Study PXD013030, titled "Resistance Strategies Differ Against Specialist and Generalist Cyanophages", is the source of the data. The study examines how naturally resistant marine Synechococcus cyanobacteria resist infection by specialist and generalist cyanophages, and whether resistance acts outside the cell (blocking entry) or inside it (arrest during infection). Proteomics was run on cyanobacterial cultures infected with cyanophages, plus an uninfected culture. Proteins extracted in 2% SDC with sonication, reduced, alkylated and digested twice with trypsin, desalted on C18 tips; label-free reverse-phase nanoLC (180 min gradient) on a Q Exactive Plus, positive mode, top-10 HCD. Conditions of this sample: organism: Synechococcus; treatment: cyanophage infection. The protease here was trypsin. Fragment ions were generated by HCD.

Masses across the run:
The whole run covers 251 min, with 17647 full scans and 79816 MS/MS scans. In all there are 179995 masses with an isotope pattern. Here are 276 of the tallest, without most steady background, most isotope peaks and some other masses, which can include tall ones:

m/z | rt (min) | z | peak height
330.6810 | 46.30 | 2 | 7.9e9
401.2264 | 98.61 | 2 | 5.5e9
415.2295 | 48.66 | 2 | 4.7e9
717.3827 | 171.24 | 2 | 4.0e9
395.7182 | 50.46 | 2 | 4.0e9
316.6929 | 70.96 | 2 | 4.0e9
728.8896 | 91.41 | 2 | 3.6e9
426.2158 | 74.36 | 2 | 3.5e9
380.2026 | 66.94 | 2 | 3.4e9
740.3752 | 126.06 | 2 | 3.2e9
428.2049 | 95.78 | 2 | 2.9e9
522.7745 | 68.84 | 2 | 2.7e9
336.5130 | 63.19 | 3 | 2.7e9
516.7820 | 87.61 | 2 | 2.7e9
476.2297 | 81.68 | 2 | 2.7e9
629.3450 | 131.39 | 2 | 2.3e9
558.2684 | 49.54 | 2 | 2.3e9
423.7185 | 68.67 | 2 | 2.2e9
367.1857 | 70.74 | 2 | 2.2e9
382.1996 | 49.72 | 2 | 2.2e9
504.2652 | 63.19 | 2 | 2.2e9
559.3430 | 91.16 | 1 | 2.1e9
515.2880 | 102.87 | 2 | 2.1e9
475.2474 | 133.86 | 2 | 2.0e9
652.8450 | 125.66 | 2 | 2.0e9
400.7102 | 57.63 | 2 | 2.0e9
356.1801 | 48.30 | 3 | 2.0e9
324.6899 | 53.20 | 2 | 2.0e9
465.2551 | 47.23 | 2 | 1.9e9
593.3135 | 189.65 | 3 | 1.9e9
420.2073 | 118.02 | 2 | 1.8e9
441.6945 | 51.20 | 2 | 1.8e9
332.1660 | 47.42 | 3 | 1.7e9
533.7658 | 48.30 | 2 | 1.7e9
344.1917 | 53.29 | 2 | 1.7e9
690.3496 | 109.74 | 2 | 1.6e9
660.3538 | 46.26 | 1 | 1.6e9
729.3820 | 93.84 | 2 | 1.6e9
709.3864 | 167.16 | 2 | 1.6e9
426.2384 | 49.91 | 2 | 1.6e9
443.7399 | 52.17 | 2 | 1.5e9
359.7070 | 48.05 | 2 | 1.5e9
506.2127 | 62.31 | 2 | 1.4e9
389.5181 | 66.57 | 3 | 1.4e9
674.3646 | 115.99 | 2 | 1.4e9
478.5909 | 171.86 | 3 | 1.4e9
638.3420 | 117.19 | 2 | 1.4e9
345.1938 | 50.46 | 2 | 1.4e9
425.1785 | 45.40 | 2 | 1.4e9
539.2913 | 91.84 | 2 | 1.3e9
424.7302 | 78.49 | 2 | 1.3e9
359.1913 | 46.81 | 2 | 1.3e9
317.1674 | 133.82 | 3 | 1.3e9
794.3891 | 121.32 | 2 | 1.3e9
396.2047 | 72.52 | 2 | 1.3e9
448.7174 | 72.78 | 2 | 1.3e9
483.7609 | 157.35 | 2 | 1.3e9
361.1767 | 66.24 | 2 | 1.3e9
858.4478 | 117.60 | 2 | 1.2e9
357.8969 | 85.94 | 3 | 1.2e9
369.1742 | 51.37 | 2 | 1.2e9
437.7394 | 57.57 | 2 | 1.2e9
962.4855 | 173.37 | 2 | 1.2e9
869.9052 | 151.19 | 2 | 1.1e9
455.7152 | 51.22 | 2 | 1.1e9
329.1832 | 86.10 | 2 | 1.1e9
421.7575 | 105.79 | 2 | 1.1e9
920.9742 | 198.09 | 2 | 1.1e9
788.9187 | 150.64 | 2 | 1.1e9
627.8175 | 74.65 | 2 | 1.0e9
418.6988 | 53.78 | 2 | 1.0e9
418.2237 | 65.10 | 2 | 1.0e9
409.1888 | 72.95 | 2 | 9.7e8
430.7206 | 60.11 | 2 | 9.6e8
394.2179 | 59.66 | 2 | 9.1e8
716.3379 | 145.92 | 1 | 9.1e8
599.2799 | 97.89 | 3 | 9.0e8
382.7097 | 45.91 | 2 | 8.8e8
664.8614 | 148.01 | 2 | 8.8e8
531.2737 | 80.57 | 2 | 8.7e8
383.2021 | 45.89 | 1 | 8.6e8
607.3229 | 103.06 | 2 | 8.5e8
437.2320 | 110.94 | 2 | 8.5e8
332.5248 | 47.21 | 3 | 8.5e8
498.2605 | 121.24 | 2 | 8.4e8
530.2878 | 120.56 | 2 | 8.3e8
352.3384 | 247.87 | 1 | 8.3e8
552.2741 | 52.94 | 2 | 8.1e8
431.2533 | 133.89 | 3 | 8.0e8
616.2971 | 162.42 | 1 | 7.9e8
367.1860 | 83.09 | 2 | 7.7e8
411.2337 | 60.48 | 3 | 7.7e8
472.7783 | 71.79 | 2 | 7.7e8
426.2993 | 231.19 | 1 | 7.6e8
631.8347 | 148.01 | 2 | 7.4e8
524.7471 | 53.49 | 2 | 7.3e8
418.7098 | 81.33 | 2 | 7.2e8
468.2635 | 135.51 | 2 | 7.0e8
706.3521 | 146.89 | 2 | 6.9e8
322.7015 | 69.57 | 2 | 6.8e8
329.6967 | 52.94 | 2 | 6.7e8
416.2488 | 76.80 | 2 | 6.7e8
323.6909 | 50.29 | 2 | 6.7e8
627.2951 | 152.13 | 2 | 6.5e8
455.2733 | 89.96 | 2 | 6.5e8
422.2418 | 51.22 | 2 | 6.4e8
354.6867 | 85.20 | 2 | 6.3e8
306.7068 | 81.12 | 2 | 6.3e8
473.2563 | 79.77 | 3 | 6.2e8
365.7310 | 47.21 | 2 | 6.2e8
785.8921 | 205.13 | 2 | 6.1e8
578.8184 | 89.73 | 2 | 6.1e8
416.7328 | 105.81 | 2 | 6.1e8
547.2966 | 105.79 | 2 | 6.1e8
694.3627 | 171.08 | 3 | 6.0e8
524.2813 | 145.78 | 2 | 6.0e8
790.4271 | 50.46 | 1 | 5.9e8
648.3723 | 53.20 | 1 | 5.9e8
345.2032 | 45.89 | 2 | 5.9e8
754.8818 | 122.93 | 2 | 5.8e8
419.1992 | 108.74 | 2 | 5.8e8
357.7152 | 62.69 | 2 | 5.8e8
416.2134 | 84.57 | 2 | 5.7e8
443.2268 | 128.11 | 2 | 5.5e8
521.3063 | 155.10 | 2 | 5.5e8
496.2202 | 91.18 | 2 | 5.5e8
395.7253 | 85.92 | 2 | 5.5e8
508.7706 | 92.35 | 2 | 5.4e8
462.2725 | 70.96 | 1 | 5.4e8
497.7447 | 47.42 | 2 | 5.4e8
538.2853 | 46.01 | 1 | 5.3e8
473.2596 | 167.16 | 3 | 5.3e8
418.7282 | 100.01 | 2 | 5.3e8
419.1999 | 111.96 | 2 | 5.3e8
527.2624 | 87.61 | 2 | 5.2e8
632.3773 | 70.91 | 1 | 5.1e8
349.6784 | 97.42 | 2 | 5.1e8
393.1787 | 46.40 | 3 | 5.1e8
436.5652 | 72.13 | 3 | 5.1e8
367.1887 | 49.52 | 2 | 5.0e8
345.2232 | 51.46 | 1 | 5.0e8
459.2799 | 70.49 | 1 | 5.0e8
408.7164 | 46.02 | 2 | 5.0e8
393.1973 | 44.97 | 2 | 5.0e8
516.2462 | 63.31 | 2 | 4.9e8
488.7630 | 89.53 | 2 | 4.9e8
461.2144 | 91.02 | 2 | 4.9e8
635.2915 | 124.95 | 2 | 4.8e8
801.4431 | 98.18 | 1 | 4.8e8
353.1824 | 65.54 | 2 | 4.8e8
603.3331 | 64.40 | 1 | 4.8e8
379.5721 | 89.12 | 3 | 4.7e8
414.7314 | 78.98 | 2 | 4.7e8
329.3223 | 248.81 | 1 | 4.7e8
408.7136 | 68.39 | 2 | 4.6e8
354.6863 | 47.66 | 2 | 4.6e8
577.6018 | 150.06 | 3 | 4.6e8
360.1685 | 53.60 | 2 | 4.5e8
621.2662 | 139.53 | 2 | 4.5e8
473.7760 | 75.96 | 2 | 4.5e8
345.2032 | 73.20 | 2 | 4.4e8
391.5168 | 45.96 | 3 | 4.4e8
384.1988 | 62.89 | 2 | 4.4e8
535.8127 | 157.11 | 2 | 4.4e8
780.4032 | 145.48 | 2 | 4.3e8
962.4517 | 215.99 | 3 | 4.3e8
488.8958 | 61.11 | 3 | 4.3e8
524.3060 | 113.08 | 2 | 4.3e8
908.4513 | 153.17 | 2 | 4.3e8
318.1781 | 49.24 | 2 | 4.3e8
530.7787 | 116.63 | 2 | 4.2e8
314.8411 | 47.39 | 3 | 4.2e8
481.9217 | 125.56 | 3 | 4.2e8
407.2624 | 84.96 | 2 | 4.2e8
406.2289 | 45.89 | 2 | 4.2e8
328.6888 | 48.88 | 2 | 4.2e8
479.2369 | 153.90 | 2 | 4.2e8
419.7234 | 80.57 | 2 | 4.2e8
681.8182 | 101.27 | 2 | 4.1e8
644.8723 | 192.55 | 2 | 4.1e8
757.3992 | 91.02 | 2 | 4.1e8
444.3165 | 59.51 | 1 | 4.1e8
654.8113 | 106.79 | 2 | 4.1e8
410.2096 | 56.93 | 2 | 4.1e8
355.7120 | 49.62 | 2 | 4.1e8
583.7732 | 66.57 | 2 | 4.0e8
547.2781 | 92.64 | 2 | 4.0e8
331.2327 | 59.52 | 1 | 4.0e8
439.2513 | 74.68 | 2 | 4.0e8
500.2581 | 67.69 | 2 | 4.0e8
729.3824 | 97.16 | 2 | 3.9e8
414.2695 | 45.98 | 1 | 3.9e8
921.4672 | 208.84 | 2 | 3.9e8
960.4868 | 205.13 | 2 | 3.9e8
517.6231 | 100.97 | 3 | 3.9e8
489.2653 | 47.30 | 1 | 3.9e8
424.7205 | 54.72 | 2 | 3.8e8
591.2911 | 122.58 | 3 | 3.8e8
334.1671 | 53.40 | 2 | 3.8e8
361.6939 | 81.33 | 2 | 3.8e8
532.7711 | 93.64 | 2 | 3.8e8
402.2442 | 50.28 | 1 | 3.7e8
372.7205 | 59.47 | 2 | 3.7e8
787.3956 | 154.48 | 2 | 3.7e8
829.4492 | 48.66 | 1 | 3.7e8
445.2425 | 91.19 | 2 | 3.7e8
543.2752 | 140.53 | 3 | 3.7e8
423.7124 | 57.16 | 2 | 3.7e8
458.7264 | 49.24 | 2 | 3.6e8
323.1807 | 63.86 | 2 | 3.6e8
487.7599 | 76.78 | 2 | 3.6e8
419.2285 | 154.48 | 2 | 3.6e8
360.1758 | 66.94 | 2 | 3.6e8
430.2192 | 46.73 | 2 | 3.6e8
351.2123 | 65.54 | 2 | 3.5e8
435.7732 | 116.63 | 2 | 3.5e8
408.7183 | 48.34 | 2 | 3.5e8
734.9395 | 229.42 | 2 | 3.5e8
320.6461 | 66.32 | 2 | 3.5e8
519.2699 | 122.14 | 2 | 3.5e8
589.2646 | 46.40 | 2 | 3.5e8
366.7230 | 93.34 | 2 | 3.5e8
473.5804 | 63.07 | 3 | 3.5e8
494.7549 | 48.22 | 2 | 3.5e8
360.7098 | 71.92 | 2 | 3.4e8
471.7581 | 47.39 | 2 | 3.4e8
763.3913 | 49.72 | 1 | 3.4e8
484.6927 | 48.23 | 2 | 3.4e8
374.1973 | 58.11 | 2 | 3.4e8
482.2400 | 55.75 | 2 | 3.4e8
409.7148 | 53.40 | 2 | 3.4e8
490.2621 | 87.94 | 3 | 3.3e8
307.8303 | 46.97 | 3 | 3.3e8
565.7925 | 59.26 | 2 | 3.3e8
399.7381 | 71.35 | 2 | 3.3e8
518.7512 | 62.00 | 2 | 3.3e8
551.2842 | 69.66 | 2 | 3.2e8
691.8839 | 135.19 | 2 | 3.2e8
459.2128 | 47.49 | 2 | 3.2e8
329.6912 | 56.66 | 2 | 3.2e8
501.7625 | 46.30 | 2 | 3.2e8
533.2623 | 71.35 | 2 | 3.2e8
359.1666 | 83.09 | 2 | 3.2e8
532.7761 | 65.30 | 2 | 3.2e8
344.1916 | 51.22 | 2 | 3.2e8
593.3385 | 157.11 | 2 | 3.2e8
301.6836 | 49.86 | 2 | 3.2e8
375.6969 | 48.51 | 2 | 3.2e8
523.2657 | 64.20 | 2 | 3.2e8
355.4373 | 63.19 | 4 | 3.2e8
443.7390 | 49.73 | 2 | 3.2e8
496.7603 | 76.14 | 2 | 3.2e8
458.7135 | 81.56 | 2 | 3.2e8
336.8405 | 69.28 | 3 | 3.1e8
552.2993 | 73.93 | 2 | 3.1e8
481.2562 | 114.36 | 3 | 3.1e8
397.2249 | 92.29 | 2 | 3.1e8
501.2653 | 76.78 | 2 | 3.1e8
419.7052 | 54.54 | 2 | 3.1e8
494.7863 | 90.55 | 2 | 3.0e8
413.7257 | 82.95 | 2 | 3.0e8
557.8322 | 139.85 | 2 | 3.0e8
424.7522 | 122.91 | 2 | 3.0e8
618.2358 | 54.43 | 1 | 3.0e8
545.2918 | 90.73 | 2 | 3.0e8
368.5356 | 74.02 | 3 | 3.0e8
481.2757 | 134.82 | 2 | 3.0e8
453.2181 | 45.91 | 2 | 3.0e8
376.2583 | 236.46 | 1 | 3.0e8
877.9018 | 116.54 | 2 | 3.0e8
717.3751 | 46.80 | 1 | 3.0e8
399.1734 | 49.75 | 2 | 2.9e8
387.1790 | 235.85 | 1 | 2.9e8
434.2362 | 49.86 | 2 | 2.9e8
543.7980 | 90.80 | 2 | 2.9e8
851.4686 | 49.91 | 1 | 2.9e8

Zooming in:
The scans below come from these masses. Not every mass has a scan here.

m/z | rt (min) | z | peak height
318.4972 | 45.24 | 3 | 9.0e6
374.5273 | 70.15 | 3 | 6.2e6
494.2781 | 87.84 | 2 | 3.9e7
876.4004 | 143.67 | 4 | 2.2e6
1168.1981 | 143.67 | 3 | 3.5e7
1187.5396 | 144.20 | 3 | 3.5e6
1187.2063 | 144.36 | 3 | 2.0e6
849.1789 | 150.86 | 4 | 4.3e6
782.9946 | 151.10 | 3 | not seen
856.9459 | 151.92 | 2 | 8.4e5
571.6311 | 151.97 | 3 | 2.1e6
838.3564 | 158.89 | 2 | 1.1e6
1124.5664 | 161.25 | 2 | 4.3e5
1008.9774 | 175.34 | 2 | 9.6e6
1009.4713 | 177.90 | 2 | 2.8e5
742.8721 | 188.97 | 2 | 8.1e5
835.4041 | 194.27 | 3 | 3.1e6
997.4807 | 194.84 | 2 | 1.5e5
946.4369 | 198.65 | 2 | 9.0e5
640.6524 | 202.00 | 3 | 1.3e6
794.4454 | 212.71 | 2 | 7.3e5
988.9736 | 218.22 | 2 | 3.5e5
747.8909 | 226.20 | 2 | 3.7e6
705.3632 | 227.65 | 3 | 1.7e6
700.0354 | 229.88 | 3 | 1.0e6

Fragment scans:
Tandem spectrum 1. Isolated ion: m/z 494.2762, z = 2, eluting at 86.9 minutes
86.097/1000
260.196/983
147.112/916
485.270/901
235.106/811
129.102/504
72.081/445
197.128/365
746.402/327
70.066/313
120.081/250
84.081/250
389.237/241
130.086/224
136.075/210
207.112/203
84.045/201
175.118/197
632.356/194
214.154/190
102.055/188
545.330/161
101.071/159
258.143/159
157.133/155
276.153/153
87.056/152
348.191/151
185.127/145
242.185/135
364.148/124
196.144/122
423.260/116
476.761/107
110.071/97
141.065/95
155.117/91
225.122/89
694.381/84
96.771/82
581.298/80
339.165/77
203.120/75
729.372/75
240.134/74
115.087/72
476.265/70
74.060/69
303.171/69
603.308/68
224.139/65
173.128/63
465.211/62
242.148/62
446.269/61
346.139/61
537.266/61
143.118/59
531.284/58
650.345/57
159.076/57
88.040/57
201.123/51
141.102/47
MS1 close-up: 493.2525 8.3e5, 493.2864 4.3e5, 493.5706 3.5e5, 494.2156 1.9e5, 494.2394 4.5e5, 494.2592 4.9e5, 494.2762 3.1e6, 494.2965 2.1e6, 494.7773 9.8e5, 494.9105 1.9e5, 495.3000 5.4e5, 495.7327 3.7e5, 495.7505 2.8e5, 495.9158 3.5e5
Candidates, best first:
* QLNSGVLEK - 99%
Explained peaks:
* 147.112 = y1
* 276.153 = y2
* 389.237 = y3
* 545.330 = y5
* 632.356 = y6
* 746.402 = y7
* 242.148 = b2
* 129.102 = y1-H2O
* 130.086 = y1-NH3
* 258.143 = y2-H2O
* 729.372 = y7-NH3
* 224.139 = b2-H2O
* 225.122 = b2-NH3
* 339.165 = b3-NH3
* 581.298 = b6-H2O
* 694.381 = b7-H2O
* 101.071 = a1
* 214.154 = a2
* 485.270 = p-H2O 2+
* 72.081 = imm V
* 84.045 = imm E-H2O
* 84.081 = imm K-NH3
* 86.097 = imm L/I
* 87.056 = imm N
* 102.055 = imm E

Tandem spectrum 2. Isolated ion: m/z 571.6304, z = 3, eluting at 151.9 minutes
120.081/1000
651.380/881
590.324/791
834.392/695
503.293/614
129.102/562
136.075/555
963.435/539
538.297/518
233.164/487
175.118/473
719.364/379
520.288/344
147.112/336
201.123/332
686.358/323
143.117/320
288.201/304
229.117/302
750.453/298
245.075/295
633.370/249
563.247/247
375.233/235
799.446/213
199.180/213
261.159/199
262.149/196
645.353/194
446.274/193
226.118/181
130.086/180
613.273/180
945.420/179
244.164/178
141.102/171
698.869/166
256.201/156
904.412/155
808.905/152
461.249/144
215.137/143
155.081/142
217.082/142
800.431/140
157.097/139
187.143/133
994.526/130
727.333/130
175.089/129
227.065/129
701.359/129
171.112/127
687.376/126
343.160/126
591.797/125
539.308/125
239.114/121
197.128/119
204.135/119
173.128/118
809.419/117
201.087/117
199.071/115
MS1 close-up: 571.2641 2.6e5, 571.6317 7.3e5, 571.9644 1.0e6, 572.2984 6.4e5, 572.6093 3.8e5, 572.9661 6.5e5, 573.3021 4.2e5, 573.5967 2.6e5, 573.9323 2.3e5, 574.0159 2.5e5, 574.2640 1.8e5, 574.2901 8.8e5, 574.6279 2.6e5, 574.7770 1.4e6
Candidates, best first:
* HTLSVLVEDESGALSR - 99%
Explained peaks:
* 175.118 = y1
* 262.149 = y2
* 375.233 = y3
* 446.274 = y4
* 503.293 = y5
* 590.324 = y6
* 719.364 = y7
* 834.392 = y8
* 963.435 = y9
* 239.114 = b2
* 538.297 = b5
* 651.380 = b6
* 750.453 = b7
* 994.526 = b9
* 701.359 = y7-H2O
* 945.420 = y9-H2O
* 520.288 = b5-H2O
* 633.370 = b6-H2O
* 173.128 = int(LS-CO)
* 187.143 = int(TL-CO)
* 197.128 = int(TL-H2O)
* 199.071 = int(ES-H2O)
* 201.123 = int(LS)
* 215.137 = int(TL)
* 217.082 = int(ES)
* 227.065 = int(ED-H2O)
* 229.117 = int(VE)
* 245.075 = int(ED)

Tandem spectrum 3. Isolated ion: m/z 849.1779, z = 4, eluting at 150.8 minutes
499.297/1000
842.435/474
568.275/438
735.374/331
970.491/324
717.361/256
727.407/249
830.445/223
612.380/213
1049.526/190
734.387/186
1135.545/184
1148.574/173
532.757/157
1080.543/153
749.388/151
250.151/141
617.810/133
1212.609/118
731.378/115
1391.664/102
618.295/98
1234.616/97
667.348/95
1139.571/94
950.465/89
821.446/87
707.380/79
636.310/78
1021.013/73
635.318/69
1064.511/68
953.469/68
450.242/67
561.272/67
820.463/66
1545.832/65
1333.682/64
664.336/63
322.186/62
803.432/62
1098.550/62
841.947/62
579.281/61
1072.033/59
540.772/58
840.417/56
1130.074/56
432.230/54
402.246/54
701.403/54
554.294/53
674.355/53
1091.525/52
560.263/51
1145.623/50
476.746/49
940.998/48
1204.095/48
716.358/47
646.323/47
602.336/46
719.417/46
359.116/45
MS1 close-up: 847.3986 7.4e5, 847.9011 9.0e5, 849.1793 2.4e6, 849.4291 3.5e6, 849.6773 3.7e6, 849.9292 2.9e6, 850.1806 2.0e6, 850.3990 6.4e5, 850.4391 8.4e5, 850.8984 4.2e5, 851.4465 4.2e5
Candidates, best first:
* ALHAQNVSENAVVLVHPTC(+57.02)GPTQQDDIPGAVR - 99%
Explained peaks:
* 402.246 = y4
* 499.297 = y5
* 250.151 = y5 2+
* 612.380 = y6
* 727.407 = y7
* 842.435 = y8
* 970.491 = y9
* 1098.550 = y10
* 1080.543 = y20 2+
* 1130.074 = y21 2+
* 322.186 = b3
* 635.318 = b6
* 734.387 = b7
* 950.465 = b9
* 1064.511 = b10
* 532.757 = b10 2+
* 1135.545 = b11
* 568.275 = b11 2+
* 1234.616 = b12
* 617.810 = b12 2+
* 1333.682 = b13
* 667.348 = b13 2+
* 1545.832 = b15
* 841.947 = b16 2+
* 940.998 = b18 2+
* 1021.013 = b19 2+
* 1049.526 = b20 2+
* 1148.574 = b22 2+
* 1212.609 = b23 2+
* 1391.664 = b26 2+
* 953.469 = y9-NH3
* 476.746 = y9-H2O 2+
* 540.772 = y10-H2O 2+
* 1072.033 = y20-NH3 2+
* 618.295 = b6-NH3
* 717.361 = b7-NH3
* 1139.571 = b22-H2O 2+
* 1204.095 = b23-NH3 2+
* 359.116 = int(QDD)
* 450.242 = int(LHAQ)

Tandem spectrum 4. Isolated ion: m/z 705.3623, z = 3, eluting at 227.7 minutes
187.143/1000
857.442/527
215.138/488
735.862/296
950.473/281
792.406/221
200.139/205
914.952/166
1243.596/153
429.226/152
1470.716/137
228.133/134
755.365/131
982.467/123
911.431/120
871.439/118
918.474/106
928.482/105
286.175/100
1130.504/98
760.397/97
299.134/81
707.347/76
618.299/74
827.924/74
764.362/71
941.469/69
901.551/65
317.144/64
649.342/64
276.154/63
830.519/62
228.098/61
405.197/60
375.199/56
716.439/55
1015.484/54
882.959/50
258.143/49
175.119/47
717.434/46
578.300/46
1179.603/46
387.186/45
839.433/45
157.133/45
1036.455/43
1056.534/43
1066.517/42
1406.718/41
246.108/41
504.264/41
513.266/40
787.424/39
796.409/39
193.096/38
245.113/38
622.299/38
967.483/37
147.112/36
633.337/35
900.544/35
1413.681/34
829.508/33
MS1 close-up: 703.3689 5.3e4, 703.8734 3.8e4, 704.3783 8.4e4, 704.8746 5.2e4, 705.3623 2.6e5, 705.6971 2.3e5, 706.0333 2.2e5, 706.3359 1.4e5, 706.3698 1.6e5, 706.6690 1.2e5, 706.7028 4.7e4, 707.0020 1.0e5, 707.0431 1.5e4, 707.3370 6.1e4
Candidates, best first:
* TLASSAIGGILDM(+15.99)IHNVEEK - 99%
Explained peaks:
* 147.112 = y1
* 276.154 = y2
* 405.197 = y3
* 504.264 = y4
* 755.365 = y6
* 1015.484 = y8
* 1130.504 = y9
* 1243.596 = y10
* 622.299 = y10 2+
* 707.347 = y12 2+
* 1470.716 = y13
* 735.862 = y13 2+
* 792.406 = y14 2+
* 827.924 = y15 2+
* 871.439 = y16 2+
* 914.952 = y17 2+
* 950.473 = y18 2+
* 215.138 = b2
* 286.175 = b3
* 258.143 = y2-H2O
* 387.186 = y3-H2O
* 1066.517 = y9-CH4SO
* 1406.718 = y13-CH4SO
* 882.959 = y17-CH4SO 2+
* 918.474 = y18-CH4SO 2+
* 941.469 = y18-H2O 2+
* 513.266 = b6-H2O
* 187.143 = a2
* 228.098 = int(ASS-H2O)
* 246.108 = int(ASS)
* 317.144 = int(ASSA)
Likely interfering peptide: NLFADLLATTQAPSATATGPR (3+), giving y1 175.119, b2 228.133, b3 375.199, y9 857.442, y10 928.482, y11 1056.534

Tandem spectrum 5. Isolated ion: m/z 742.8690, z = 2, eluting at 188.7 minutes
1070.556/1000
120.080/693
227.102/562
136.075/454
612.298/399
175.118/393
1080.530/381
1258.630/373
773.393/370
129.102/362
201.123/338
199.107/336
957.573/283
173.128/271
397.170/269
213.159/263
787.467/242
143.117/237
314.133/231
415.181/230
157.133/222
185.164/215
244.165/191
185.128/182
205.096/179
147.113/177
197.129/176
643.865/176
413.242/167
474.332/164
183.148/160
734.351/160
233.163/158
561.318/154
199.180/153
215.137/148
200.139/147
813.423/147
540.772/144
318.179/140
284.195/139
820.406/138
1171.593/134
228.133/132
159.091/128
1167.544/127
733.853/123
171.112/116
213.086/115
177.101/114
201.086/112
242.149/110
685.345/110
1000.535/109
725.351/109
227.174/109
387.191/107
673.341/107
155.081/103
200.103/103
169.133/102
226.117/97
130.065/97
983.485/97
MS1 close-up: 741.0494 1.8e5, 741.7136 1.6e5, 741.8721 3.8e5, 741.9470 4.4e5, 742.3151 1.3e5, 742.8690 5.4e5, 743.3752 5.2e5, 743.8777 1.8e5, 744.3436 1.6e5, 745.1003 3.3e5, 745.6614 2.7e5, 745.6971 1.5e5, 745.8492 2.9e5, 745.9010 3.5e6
Candidates, best first:
* PESTPSLPDWLSR - 99%
Explained peaks:
* 175.118 = y1
* 561.318 = y4
* 773.393 = y6
* 1070.556 = y9
* 1171.593 = y10
* 1258.630 = y11
* 227.102 = b2
* 314.133 = b3
* 415.181 = b4
* 685.345 = y12-H2O 2+
* 397.170 = b4-H2O
* 199.107 = a2
* 734.351 = p-NH3 2+
* 159.091 = imm W

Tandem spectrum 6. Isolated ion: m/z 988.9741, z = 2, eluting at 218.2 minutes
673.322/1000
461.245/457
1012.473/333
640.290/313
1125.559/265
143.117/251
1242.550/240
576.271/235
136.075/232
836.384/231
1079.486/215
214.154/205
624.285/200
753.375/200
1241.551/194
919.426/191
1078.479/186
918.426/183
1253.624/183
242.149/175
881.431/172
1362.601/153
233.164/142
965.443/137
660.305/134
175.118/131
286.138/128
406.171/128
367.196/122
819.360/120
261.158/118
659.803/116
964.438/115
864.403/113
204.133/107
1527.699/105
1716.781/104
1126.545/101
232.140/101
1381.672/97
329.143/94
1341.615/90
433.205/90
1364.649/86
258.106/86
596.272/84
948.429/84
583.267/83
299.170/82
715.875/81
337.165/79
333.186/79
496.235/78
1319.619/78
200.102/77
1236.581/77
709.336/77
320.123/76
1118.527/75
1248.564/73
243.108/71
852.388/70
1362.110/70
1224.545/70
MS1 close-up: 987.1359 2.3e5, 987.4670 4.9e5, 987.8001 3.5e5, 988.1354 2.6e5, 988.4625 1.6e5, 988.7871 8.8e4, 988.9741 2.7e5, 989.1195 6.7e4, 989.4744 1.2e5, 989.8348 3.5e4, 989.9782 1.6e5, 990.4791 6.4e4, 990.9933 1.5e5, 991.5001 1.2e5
Candidates, best first:
* LFGDYQQLMQLGSEYGK - 99%
Explained peaks:
* 204.133 = y2
* 367.196 = y3
* 496.235 = y4
* 583.267 = y5
* 640.290 = y6
* 753.375 = y7
* 881.431 = y8
* 1012.473 = y9
* 1125.559 = y10
* 1253.624 = y11
* 1381.672 = y12
* 1716.781 = y15
* 261.158 = b2
* 433.205 = b4
* 596.272 = b5
* 852.388 = b7
* 864.403 = y8-NH3
* 1236.581 = y11-NH3
* 1364.649 = y12-NH3
* 1527.699 = y13-NH3
* 1079.486 = b9-NH3
* 233.164 = a2
* 299.170 = int(QLG)
* 320.123 = int(FGD)
* 136.075 = imm Y

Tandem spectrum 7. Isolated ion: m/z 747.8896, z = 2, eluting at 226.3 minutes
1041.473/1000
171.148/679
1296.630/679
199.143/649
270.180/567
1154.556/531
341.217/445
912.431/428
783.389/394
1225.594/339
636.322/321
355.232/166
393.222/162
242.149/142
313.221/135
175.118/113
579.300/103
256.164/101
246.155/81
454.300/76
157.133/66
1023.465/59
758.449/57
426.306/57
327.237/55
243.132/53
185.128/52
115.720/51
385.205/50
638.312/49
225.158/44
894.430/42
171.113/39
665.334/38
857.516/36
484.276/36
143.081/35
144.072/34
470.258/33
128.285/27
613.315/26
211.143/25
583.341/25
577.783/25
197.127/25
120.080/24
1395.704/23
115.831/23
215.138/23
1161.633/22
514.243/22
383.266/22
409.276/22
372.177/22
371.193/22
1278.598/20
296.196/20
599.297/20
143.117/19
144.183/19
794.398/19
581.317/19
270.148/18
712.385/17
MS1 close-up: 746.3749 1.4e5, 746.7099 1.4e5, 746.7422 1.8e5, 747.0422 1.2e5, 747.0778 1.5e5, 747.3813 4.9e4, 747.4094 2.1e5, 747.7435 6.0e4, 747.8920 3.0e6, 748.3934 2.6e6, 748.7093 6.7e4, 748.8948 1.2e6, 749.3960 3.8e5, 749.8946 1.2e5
Candidates, best first:
* VVGDLMADLSTFAR - 90%
Explained peaks:
* 175.118 = y1
* 246.155 = y2
* 393.222 = y3
* 1296.630 = y12
* 199.143 = b2
* 256.164 = b3
* 371.193 = b4
* 484.276 = b5
* 1278.598 = y12-H2O
* 171.148 = a2
* 385.205 = int(VGDL)
* 120.080 = imm F

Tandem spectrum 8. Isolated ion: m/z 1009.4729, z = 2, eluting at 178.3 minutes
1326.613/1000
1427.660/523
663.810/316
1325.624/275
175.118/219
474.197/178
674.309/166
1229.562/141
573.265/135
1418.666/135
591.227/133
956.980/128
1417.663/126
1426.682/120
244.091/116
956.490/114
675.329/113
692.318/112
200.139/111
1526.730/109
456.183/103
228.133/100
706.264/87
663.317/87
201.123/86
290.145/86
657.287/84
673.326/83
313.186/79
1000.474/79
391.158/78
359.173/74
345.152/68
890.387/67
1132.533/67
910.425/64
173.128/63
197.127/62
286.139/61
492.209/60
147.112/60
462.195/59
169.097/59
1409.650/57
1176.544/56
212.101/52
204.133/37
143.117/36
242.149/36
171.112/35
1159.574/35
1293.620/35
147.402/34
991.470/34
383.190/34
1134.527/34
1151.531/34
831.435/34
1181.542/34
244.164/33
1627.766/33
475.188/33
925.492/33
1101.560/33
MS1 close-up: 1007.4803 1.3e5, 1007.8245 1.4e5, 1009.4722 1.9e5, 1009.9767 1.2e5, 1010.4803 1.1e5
Candidates, best first:
* ENFTVTPPEIALN(+0.98)EGDDR - 99%
Explained peaks:
* 175.118 = y1
* 290.145 = y2
* 462.195 = y4
* 591.227 = y5
* 706.264 = y6
* 890.387 = y8
* 1229.562 = y11
* 1326.613 = y12
* 663.810 = y12 2+
* 1427.660 = y13
* 1526.730 = y14
* 1627.766 = y15
* 244.091 = b2
* 391.158 = b3
* 492.209 = b4
* 692.318 = b6
* 1409.650 = y13-H2O
* 474.197 = b4-H2O
* 475.188 = b4-NH3
* 573.265 = b5-H2O
* 674.309 = b6-H2O
* 1000.474 = p-H2O 2+
* 173.128 = int(TV-CO)
* 201.123 = int(TV)

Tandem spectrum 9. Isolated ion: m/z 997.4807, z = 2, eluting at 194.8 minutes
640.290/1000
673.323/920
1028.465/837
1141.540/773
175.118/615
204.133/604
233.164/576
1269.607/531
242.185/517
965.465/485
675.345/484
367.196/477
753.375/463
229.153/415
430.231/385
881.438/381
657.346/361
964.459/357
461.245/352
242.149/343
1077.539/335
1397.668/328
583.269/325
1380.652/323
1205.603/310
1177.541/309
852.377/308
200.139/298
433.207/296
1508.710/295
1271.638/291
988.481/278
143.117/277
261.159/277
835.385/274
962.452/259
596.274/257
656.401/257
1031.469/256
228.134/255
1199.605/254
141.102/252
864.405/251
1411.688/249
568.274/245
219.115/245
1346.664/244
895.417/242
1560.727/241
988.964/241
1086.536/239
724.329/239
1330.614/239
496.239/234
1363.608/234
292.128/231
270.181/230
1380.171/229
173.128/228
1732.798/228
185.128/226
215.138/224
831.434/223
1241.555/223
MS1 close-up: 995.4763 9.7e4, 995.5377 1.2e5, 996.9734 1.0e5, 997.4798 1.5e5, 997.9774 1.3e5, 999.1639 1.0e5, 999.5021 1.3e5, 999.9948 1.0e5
Candidates, best first:
* LFGDYQQLM(+15.99)QLGSEYGK at M+1 - 90%
Explained peaks:
* 204.133 = y2
* 367.196 = y3
* 496.239 = y4
* 583.269 = y5
* 640.290 = y6
* 753.375 = y7
* 881.438 = y8
* 1028.465 = y9
* 1141.540 = y10
* 1269.607 = y11
* 1397.668 = y12
* 1560.727 = y13
* 1732.798 = y15
* 261.159 = b2
* 433.207 = b4
* 596.274 = b5
* 724.329 = b6
* 852.377 = b7
* 965.465 = b8
* 864.405 = y8-NH3
* 1380.652 = y12-NH3
* 1346.664 = b12-CH4SO
* 233.164 = a2
* 568.274 = a5
* 242.149 = int(QL)
* 292.128 = int(YQ)

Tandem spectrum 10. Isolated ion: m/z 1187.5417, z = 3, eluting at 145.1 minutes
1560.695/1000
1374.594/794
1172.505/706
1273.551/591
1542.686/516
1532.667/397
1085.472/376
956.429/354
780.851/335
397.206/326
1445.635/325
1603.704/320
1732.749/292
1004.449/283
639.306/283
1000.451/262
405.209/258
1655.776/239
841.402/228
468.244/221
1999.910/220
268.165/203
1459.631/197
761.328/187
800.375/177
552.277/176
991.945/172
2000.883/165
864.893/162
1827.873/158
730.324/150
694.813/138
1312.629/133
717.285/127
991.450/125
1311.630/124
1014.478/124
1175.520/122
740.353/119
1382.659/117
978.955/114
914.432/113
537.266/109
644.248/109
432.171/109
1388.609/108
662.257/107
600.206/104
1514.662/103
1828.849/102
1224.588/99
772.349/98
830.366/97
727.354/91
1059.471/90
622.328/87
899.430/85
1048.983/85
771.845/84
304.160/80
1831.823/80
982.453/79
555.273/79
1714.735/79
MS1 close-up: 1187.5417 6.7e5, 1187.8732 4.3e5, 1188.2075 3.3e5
Candidates, best first:
* SDATTEVK(+58.01)DPATDATPAVEASATTSEDTTSFTER - 30%
* none of these - 70%
Explained peaks:
* 304.160 = y2
* 405.209 = y3
* 552.277 = y4
* 639.306 = y5
* 740.353 = y6
* 841.402 = y7
* 956.429 = y8
* 1085.472 = y9
* 1172.505 = y10
* 1273.551 = y11
* 1374.594 = y12
* 1445.635 = y13
* 1532.667 = y14
* 1603.704 = y15
* 1732.749 = y16
* 1831.823 = y17
* 1999.910 = y19
* 1000.451 = y19 2+
* 1828.849 = b18
* 1514.662 = y14-H2O
* 1714.735 = y16-H2O
* 991.450 = y19-H2O 2+
* 991.945 = y19-NH3 2+
* 772.349 = b15-H2O 2+
* 268.165 = int(PAV)
* 397.206 = int(PAVE)
* 468.244 = int(PAVEA)
* 555.273 = int(PAVEAS)

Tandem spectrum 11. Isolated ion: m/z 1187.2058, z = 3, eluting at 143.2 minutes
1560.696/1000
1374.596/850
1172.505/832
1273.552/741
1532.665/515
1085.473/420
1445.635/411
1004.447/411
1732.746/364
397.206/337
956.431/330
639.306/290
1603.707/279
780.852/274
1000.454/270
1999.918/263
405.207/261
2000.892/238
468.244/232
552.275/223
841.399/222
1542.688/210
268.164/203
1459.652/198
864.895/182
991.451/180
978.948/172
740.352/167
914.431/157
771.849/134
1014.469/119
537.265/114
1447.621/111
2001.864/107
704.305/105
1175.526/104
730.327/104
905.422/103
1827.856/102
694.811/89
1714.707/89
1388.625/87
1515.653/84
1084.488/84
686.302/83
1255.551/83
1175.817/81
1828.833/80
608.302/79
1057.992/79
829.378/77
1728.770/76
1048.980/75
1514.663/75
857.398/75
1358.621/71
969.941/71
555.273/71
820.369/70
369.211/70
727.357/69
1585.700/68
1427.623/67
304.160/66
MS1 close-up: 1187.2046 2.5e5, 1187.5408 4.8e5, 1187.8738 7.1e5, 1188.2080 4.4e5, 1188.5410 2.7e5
Candidates, best first:
* SDATTEVK(+57.02)DPATDATPAVEASATTSEDTTSFTER - 60%
* SDATTEVKD(+57.02)PATDATPAVEASATTSEDTTSFTER - 15%
* none of these - 25%
The doubt is over which residue is modified.
Explained peaks, assuming the first:
* 304.160 = y2
* 405.207 = y3
* 552.275 = y4
* 639.306 = y5
* 740.352 = y6
* 841.399 = y7
* 956.431 = y8
* 1085.473 = y9
* 1172.505 = y10
* 1273.552 = y11
* 1374.596 = y12
* 1445.635 = y13
* 1532.665 = y14
* 1603.707 = y15
* 1732.746 = y16
* 1999.918 = y19
* 1000.454 = y19 2+
* 1542.688 = y29 2+
* 704.305 = b7
* 1004.447 = b9
* 1388.625 = b13
* 694.811 = b13 2+
* 1459.652 = b14
* 730.327 = b14 2+
* 1560.696 = b15
* 780.852 = b15 2+
* 829.378 = b16 2+
* 1728.770 = b17
* 864.895 = b17 2+
* 1827.856 = b18
* 914.431 = b18 2+
* 978.948 = b19 2+
* 1014.469 = b20 2+
* 1057.992 = b21 2+
* 1255.551 = y11-H2O
* 1427.623 = y13-H2O
* 1514.663 = y14-H2O
* 1515.653 = y14-NH3
* 1585.700 = y15-H2O
* 991.451 = y19-H2O 2+
* 686.302 = b7-H2O
* 1084.488 = b10-NH3
* 771.849 = b15-H2O 2+
* 820.369 = b16-H2O 2+
* 905.422 = b18-H2O 2+
* 969.941 = b19-H2O 2+
* 1048.980 = b21-H2O 2+
* 268.164 = int(PAV)
* 369.211 = int(TPAV)
* 397.206 = int(PAVE)
* 468.244 = int(PAVEA)
* 555.273 = int(PAVEAS)

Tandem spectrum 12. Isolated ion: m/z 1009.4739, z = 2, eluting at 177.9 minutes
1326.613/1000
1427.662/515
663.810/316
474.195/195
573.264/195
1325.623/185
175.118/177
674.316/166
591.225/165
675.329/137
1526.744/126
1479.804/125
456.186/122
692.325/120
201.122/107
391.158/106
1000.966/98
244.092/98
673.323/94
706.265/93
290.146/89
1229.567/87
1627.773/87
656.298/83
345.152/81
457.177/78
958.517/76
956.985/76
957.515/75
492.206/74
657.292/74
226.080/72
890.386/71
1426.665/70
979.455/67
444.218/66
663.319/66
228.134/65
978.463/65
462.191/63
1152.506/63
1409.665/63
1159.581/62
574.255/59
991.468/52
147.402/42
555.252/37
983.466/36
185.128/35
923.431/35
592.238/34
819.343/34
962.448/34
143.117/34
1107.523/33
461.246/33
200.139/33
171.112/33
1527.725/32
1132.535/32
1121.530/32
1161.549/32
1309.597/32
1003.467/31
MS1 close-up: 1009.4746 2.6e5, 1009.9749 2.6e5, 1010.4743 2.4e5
The same precursor as scan 8 and at about the same time. Recurring here: that scan's y6, y8, y11, y12, y12 2+, y13, y14 and y15.
Candidates, best first:
* ENFTVTPPEIALN(+0.98)EGDDR - 99%
Explained peaks:
* 175.118 = y1
* 290.146 = y2
* 462.191 = y4
* 591.225 = y5
* 706.265 = y6
* 819.343 = y7
* 890.386 = y8
* 1003.467 = y9
* 1229.567 = y11
* 1326.613 = y12
* 663.810 = y12 2+
* 1427.662 = y13
* 1526.744 = y14
* 1627.773 = y15
* 244.092 = b2
* 391.158 = b3
* 492.206 = b4
* 692.325 = b6
* 1309.597 = y12-NH3
* 1409.665 = y13-H2O
* 226.080 = b2-H2O
* 474.195 = b4-H2O
* 573.264 = b5-H2O
* 574.255 = b5-NH3
* 674.316 = b6-H2O
* 1000.966 = p-NH3 2+
* 185.128 = int(IA)
* 201.122 = int(TV)

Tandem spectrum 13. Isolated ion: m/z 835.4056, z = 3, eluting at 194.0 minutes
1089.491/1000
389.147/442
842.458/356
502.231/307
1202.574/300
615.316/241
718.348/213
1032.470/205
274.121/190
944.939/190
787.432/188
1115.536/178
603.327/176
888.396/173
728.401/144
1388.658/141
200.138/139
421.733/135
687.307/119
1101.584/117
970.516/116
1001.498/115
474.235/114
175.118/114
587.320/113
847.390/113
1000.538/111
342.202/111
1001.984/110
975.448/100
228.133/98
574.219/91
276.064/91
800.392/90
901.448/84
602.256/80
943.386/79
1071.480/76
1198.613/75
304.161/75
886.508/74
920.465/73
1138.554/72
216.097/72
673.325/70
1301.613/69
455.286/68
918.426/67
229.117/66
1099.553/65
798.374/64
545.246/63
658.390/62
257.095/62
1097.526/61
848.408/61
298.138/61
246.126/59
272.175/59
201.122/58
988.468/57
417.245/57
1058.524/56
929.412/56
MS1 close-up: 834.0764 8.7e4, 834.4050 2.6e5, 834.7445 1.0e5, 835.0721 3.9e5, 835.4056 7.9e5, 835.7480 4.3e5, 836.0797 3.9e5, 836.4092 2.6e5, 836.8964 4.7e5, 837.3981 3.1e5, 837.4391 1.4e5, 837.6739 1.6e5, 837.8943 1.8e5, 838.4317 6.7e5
Candidates, best first:
* N(+0.98)LTYFAHLDTVEEGAPDLDVGVK - 25%
* NLTYFAHLDTVEEGAPDLDVGVK at M+1 - 25%
* none of these - 50%
A deamidated peptide is hard to tell from a heavier isotope of the unmodified one.
Explained peaks, assuming the first:
* 842.458 = y8
* 421.733 = y8 2+
* 970.516 = y10
* 1099.553 = y11
* 1138.554 = y21 2+
* 229.117 = b2
* 929.412 = b17-NH3 2+
* 201.122 = a2

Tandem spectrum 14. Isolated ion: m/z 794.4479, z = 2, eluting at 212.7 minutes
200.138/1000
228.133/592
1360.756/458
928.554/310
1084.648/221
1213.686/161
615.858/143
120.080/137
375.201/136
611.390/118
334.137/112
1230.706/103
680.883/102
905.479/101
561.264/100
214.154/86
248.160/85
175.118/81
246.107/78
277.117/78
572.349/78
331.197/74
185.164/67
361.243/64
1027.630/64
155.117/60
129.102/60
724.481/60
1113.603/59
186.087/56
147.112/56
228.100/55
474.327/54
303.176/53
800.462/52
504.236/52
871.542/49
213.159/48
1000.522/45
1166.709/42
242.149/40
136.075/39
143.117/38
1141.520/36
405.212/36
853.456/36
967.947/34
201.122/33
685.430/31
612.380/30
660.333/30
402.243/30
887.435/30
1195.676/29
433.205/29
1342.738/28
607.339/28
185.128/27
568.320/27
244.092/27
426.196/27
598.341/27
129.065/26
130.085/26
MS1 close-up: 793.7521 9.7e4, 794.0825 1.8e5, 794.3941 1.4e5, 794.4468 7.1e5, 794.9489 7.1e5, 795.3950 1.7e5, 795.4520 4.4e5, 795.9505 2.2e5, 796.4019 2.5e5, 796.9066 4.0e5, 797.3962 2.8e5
Candidates, best first:
* (+57.02)-AVFEGVGFIHLLTK - 80%
* none of these - 20%
Explained peaks:
* 147.112 = y1
* 248.160 = y2
* 361.243 = y3
* 474.327 = y4
* 611.390 = y5
* 871.542 = y7
* 928.554 = y8
* 1027.630 = y9
* 1084.648 = y10
* 1213.686 = y11
* 1360.756 = y12
* 680.883 = y12 2+
* 129.065 = b1
* 228.133 = b2
* 375.201 = b3
* 561.264 = b5
* 660.333 = b6
* 129.102 = y1-H2O
* 130.085 = y1-NH3
* 1195.676 = y11-H2O
* 598.341 = y11-H2O 2+
* 1342.738 = y12-H2O
* 200.138 = a2
* 277.117 = int(FE)
* 334.137 = int(FEG)
* 433.205 = int(VFEG)
* 120.080 = imm F

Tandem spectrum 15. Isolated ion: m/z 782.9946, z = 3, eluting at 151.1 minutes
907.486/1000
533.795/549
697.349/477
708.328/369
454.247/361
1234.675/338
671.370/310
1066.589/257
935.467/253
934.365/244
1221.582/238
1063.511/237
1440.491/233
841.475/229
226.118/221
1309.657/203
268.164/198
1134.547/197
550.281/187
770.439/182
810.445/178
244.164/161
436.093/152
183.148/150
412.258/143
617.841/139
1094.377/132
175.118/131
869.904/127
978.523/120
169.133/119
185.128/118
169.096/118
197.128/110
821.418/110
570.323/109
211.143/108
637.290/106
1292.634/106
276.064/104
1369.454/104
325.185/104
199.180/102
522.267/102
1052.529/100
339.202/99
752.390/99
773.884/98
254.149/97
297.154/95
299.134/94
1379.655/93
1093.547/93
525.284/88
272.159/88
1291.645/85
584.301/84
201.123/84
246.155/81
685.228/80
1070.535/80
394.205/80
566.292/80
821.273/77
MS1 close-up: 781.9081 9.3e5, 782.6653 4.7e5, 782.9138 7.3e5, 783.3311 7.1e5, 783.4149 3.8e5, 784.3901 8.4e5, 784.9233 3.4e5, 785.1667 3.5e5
Candidates, best first:
* DSGTYHC(+57.02)IC(+57.02)C(+57.02)DAPLFSSQTK - 90%
Explained peaks:
* 550.281 = y5
* 697.349 = y6
* 907.486 = y8
* 454.247 = y8 2+
* 978.523 = y9
* 1093.547 = y10
* 934.365 = b8
* 1369.454 = b11
* 685.228 = b11 2+
* 1440.491 = b12
* 436.093 = int(C(+57.02)C(+57.02)D)

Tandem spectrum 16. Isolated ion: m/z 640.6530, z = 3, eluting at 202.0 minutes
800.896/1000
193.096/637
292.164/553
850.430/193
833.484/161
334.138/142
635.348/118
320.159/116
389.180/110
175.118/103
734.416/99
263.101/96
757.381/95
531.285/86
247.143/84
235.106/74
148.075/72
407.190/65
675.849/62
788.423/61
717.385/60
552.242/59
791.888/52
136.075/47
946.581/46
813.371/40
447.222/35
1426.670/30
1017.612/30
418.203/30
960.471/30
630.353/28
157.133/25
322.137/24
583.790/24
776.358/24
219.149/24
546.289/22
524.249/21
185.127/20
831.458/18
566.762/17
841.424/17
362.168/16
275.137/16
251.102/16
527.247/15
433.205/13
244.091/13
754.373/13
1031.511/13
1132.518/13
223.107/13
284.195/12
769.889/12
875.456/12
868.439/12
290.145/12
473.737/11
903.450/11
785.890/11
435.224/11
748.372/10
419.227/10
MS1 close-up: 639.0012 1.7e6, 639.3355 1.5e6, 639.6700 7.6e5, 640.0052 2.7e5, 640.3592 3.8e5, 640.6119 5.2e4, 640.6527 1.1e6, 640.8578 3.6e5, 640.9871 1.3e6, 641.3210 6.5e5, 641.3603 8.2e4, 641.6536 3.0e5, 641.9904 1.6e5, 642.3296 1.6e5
Candidates, best first: none found

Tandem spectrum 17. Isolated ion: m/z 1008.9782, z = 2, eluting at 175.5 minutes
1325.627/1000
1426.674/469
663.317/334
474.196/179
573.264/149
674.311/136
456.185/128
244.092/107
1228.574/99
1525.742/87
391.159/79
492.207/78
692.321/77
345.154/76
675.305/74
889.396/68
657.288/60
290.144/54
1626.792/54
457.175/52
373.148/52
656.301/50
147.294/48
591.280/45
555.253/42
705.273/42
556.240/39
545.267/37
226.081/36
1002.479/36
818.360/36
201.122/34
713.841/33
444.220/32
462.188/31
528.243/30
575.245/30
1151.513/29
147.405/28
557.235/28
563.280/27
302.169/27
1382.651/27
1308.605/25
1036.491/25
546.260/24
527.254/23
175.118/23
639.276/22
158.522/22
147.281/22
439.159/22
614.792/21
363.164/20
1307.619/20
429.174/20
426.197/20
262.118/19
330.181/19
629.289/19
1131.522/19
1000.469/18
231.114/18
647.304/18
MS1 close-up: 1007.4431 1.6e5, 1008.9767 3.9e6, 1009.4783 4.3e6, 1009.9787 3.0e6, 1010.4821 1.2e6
Against scan 8, the neutral mass is about 0.99 Da lighter. Shared peaks include scan 8's b2, b3, b4, b6, y1, y2 and y4. Moved by the same mass, divided by the ion's charge: that scan's y6 to 705.273, y8 to 889.396, y11 to 1228.574, y12 to 1325.627, y12 2+ to 663.317.
Candidates, best first:
* ENFTVTPPEIALNEGDDR - 99%
Explained peaks:
* 175.118 = y1
* 290.144 = y2
* 462.188 = y4
* 705.273 = y6
* 818.360 = y7
* 889.396 = y8
* 1002.479 = y9
* 1131.522 = y10
* 1228.574 = y11
* 614.792 = y11 2+
* 1325.627 = y12
* 663.317 = y12 2+
* 1426.674 = y13
* 713.841 = y13 2+
* 1525.742 = y14
* 1626.792 = y15
* 244.092 = b2
* 391.159 = b3
* 492.207 = b4
* 591.280 = b5
* 692.321 = b6
* 1307.619 = y12-H2O
* 1308.605 = y12-NH3
* 226.081 = b2-H2O
* 373.148 = b3-H2O
* 474.196 = b4-H2O
* 573.264 = b5-H2O
* 674.311 = b6-H2O
* 363.164 = a3
* 563.280 = a5
* 1000.469 = p-NH3 2+
* 201.122 = int(TV)
* 262.118 = int(NF)
* 302.169 = int(TVT)

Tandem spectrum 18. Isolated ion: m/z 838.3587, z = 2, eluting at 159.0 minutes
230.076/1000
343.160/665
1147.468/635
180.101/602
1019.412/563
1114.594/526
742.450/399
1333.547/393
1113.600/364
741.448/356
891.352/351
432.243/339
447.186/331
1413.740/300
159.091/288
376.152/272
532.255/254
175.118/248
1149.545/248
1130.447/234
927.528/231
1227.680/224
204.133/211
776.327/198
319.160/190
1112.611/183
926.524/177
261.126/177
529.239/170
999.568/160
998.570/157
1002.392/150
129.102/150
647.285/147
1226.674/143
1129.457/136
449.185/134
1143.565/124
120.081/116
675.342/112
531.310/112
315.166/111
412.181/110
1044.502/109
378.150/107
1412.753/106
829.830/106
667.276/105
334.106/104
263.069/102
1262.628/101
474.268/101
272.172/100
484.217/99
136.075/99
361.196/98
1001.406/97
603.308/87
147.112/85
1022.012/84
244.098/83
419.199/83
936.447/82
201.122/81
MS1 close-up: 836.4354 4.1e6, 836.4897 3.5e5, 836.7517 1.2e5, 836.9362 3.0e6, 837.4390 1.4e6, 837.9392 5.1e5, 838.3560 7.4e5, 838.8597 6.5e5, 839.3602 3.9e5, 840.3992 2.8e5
Candidates, best first:
* DNLWQQDEDGNWR - 99%
Explained peaks:
* 175.118 = y1
* 361.196 = y2
* 532.255 = y4
* 647.285 = y5
* 776.327 = y6
* 891.352 = y7
* 1019.412 = y8
* 1147.468 = y9
* 1333.547 = y10
* 667.276 = y10 2+
* 230.076 = b2
* 343.160 = b3
* 529.239 = b4
* 1001.406 = y8-H2O
* 1002.392 = y8-NH3
* 1129.457 = y9-H2O
* 1130.447 = y9-NH3
* 315.166 = a3
* 159.091 = imm W

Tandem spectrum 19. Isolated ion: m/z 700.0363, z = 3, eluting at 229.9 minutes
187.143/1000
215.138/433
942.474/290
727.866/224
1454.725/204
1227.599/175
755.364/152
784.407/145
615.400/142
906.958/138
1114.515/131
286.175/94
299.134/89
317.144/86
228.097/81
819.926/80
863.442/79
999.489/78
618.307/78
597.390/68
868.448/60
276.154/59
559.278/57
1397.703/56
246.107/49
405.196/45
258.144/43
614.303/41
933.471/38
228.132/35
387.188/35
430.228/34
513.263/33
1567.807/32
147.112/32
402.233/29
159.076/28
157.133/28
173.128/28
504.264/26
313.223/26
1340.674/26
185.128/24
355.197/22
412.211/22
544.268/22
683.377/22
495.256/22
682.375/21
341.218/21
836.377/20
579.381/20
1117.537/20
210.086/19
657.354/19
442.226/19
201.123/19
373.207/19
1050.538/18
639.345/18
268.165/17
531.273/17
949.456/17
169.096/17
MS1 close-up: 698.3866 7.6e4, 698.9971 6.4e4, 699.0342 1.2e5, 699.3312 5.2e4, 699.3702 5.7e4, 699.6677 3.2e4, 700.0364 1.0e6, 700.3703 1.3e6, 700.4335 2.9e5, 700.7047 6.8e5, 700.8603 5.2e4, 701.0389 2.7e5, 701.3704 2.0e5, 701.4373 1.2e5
Compared with scan 4, the neutral mass is about 15.98 Da lighter. The peaks in common include that scan's b2, b3, y1, y2, y3, y4 and y6. Shifted by that mass, divided by the ion's charge: scan 4's y8 to 999.489, y9 to 1114.515, y10 to 1227.599, y10 2+ to 614.303, y13 to 1454.725.
Candidates, best first:
* TLASSAIGGILDMIHNVEEK - 90%
Explained peaks:
* 147.112 = y1
* 276.154 = y2
* 405.196 = y3
* 504.264 = y4
* 618.307 = y5
* 755.364 = y6
* 868.448 = y7
* 999.489 = y8
* 1114.515 = y9
* 1227.599 = y10
* 614.303 = y10 2+
* 1340.674 = y11
* 1397.703 = y12
* 1454.725 = y13
* 727.866 = y13 2+
* 1567.807 = y14
* 784.407 = y14 2+
* 819.926 = y15 2+
* 863.442 = y16 2+
* 906.958 = y17 2+
* 942.474 = y18 2+
* 215.138 = b2
* 286.175 = b3
* 373.207 = b4
* 531.273 = b6
* 258.144 = y2-H2O
* 387.188 = y3-H2O
* 933.471 = y18-H2O 2+
* 268.165 = b3-H2O
* 355.197 = b4-H2O
* 442.226 = b5-H2O
* 513.263 = b6-H2O
* 187.143 = a2
* 157.133 = int(LA-CO)
* 159.076 = int(AS)
* 185.128 = int(LA)
* 228.097 = int(ASS-H2O)
* 228.132 = int(IGG)
* 246.107 = int(ASS)
* 317.144 = int(ASSA)
* 341.218 = int(IGGI)

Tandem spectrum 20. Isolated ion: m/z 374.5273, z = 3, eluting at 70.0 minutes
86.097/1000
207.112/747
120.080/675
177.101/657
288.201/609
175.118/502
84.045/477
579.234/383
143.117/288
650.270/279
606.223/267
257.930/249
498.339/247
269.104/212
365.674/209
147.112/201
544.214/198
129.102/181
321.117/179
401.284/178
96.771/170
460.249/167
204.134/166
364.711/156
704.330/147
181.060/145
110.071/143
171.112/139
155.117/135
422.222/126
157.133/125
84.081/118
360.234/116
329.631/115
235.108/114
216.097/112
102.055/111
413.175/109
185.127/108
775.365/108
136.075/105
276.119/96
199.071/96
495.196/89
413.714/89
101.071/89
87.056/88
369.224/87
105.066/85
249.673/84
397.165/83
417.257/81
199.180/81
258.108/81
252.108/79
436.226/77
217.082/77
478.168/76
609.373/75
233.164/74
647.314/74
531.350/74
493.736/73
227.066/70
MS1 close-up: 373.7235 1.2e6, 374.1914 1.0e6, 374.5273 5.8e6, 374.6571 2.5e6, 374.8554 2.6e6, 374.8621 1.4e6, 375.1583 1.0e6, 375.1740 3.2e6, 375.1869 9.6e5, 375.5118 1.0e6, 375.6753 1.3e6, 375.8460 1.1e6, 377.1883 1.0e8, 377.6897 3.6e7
Candidates, best first:
* EDNHQPLLR - 99%
Explained peaks:
* 175.118 = y1
* 288.201 = y2
* 401.284 = y3
* 498.339 = y4
* 249.673 = y4 2+
* 609.373 = y5-NH3
* 227.066 = b2-H2O
* 478.168 = b4-H2O
* 606.223 = b5-H2O
* 102.055 = a1
* 217.082 = a2
* 495.196 = int(DNHQ)
* 84.045 = imm E-H2O
* 86.097 = imm L/I
* 87.056 = imm N
* 101.071 = imm Q
* 110.071 = imm H

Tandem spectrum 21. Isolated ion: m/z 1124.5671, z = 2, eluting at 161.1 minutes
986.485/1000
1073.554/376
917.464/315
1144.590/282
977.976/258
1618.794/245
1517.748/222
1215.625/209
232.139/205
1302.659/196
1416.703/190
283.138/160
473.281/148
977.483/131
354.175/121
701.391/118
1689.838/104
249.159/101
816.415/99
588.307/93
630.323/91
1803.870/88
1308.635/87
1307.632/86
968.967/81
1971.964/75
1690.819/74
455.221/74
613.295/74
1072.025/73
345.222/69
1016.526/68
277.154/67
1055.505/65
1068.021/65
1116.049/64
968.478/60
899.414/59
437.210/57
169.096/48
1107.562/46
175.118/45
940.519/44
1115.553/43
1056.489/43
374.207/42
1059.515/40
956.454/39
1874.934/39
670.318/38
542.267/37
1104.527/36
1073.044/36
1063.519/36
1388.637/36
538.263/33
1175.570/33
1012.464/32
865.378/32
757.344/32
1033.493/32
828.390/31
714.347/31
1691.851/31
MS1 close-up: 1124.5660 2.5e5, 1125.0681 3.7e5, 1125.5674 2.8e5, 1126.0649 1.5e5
Candidates, best first:
* LYPANATTNSAAGVTDLDQIGR - 99%
Explained peaks:
* 175.118 = y1
* 232.139 = y2
* 345.222 = y3
* 473.281 = y4
* 588.307 = y5
* 701.391 = y6
* 816.415 = y7
* 917.464 = y8
* 1016.526 = y9
* 1073.554 = y10
* 1144.590 = y11
* 1215.625 = y12
* 1302.659 = y13
* 1416.703 = y14
* 1517.748 = y15
* 1618.794 = y16
* 1689.838 = y17
* 1803.870 = y18
* 1971.964 = y20
* 986.485 = y20 2+
* 1068.021 = y21 2+
* 277.154 = b2
* 374.207 = b3
* 630.323 = b6
* 1033.493 = b10
* 1104.527 = b11
* 1175.570 = b12
* 977.483 = y20-H2O 2+
* 977.976 = y20-NH3 2+
* 613.295 = b6-NH3
* 714.347 = b7-NH3
* 249.159 = a2
* 1115.553 = p-H2O 2+
* 1116.049 = p-NH3 2+
* 169.096 = int(PA)
* 283.138 = int(PAN)
* 354.175 = int(PANA)
* 455.221 = int(PANAT)

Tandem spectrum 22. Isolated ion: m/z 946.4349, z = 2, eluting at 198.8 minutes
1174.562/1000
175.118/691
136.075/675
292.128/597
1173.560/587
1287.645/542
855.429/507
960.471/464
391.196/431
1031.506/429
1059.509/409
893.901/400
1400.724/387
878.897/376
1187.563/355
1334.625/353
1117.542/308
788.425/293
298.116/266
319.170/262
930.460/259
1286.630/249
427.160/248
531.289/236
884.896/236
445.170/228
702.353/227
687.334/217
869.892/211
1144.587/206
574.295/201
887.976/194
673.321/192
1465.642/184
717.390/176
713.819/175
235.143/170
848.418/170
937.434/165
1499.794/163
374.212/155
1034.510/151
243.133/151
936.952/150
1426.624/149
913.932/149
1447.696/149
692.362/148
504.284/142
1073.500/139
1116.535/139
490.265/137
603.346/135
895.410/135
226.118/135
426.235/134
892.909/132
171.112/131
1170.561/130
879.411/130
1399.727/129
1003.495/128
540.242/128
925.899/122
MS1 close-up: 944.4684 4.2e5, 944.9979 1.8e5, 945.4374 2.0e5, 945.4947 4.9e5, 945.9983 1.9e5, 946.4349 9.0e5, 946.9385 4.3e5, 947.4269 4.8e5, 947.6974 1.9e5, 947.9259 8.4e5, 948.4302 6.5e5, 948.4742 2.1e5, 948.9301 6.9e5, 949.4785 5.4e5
Candidates, best first:
* EWELFQEEVQAEAQR - 90%
Explained peaks:
* 175.118 = y1
* 374.212 = y3
* 574.295 = y5
* 702.353 = y6
* 930.460 = y8
* 1059.509 = y9
* 1187.563 = y10
* 1334.625 = y11
* 1447.696 = y12
* 445.170 = b3
* 298.116 = b2-H2O
* 427.160 = b3-H2O
* 540.242 = b4-H2O
* 937.434 = p-H2O 2+
Likely interfering peptide: YQVVLLGGGFPAPVGDGSR (2+), giving b2 292.128, y3 319.170, b3 391.196, b4 490.265, b5 603.346, y9 855.429, y12 1116.535, y13 1173.560, y15 1399.727

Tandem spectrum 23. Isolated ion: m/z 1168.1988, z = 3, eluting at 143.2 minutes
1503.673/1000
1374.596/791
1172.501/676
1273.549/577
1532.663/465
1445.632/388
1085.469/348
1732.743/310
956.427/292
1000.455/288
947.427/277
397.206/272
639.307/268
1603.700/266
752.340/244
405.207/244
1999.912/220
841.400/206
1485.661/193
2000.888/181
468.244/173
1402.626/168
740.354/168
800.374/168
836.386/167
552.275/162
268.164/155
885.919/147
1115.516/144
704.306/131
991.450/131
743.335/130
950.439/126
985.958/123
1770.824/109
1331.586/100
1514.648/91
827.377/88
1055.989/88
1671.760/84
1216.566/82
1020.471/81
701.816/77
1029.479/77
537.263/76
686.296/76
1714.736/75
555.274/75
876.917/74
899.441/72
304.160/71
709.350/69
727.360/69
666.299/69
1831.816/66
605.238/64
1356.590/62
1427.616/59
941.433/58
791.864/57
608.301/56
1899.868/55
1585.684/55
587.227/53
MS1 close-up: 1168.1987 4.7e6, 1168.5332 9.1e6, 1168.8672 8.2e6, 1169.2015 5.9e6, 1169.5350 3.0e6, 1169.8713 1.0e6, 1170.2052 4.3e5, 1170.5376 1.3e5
Candidates, best first:
* SDATTEVKDPATDATPAVEASATTSEDTTSFTER - 99%
Explained peaks:
* 304.160 = y2
* 405.207 = y3
* 552.275 = y4
* 639.307 = y5
* 740.354 = y6
* 841.400 = y7
* 956.427 = y8
* 1085.469 = y9
* 1172.501 = y10
* 1273.549 = y11
* 1374.596 = y12
* 1445.632 = y13
* 1532.663 = y14
* 1603.700 = y15
* 1732.743 = y16
* 1831.816 = y17
* 1999.912 = y19
* 1000.455 = y19 2+
* 605.238 = b6
* 704.306 = b7
* 947.427 = b9
* 1115.516 = b11
* 1216.566 = b12
* 1331.586 = b13
* 666.299 = b13 2+
* 1402.626 = b14
* 701.816 = b14 2+
* 1503.673 = b15
* 752.340 = b15 2+
* 1671.760 = b17
* 836.386 = b17 2+
* 1770.824 = b18
* 885.919 = b18 2+
* 1899.868 = b19
* 950.439 = b19 2+
* 985.958 = b20 2+
* 1029.479 = b21 2+
* 1356.590 = y12-H2O
* 1427.616 = y13-H2O
* 1514.648 = y14-H2O
* 1585.684 = y15-H2O
* 1714.736 = y16-H2O
* 991.450 = y19-H2O 2+
* 587.227 = b6-H2O
* 686.296 = b7-H2O
* 1485.661 = b15-H2O
* 743.335 = b15-H2O 2+
* 791.864 = b16-H2O 2+
* 827.377 = b17-H2O 2+
* 876.917 = b18-H2O 2+
* 941.433 = b19-H2O 2+
* 1020.471 = b21-H2O 2+
* 1055.989 = b22-H2O 2+
* 268.164 = int(PAV)
* 397.206 = int(PAVE)
* 468.244 = int(PAVEA)
* 555.274 = int(PAVEAS)

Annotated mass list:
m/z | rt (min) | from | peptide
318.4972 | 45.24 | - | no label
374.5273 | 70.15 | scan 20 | EDNHQPLLR
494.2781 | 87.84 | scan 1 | QLNSGVLEK
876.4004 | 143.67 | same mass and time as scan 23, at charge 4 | SDATTEVKDPATDATPAVEASATTSEDTTSFTER
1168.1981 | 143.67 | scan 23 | SDATTEVKDPATDATPAVEASATTSEDTTSFTER
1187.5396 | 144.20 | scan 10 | SDATTEVK(+58.01)DPATDATPAVEASATTSEDTTSFTER (only a guess)
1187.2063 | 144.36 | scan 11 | SDATTEVK(+57.02)DPATDATPAVEASATTSEDTTSFTER (uncertain)
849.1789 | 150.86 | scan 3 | ALHAQNVSENAVVLVHPTC(+57.02)GPTQQDDIPGAVR
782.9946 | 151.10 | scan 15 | DSGTYHC(+57.02)IC(+57.02)C(+57.02)DAPLFSSQTK
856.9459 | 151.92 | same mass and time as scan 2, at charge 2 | HTLSVLVEDESGALSR
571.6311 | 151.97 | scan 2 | HTLSVLVEDESGALSR
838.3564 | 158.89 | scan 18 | DNLWQQDEDGNWR
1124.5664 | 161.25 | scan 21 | LYPANATTNSAAGVTDLDQIGR
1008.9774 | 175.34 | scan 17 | ENFTVTPPEIALNEGDDR
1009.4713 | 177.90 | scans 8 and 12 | ENFTVTPPEIALN(+0.98)EGDDR
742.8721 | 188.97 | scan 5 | PESTPSLPDWLSR
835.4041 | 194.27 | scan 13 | N(+0.98)LTYFAHLDTVEEGAPDLDVGVK (only a guess)
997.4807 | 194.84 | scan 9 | LFGDYQQLM(+15.99)QLGSEYGK at M+1
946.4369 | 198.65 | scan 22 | EWELFQEEVQAEAQR
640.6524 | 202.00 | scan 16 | no label
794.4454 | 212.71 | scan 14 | (+57.02)-AVFEGVGFIHLLTK (uncertain)
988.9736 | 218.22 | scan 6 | LFGDYQQLMQLGSEYGK
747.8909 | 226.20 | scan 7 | VVGDLMADLSTFAR
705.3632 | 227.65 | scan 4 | TLASSAIGGILDM(+15.99)IHNVEEK
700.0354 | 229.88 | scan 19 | TLASSAIGGILDMIHNVEEK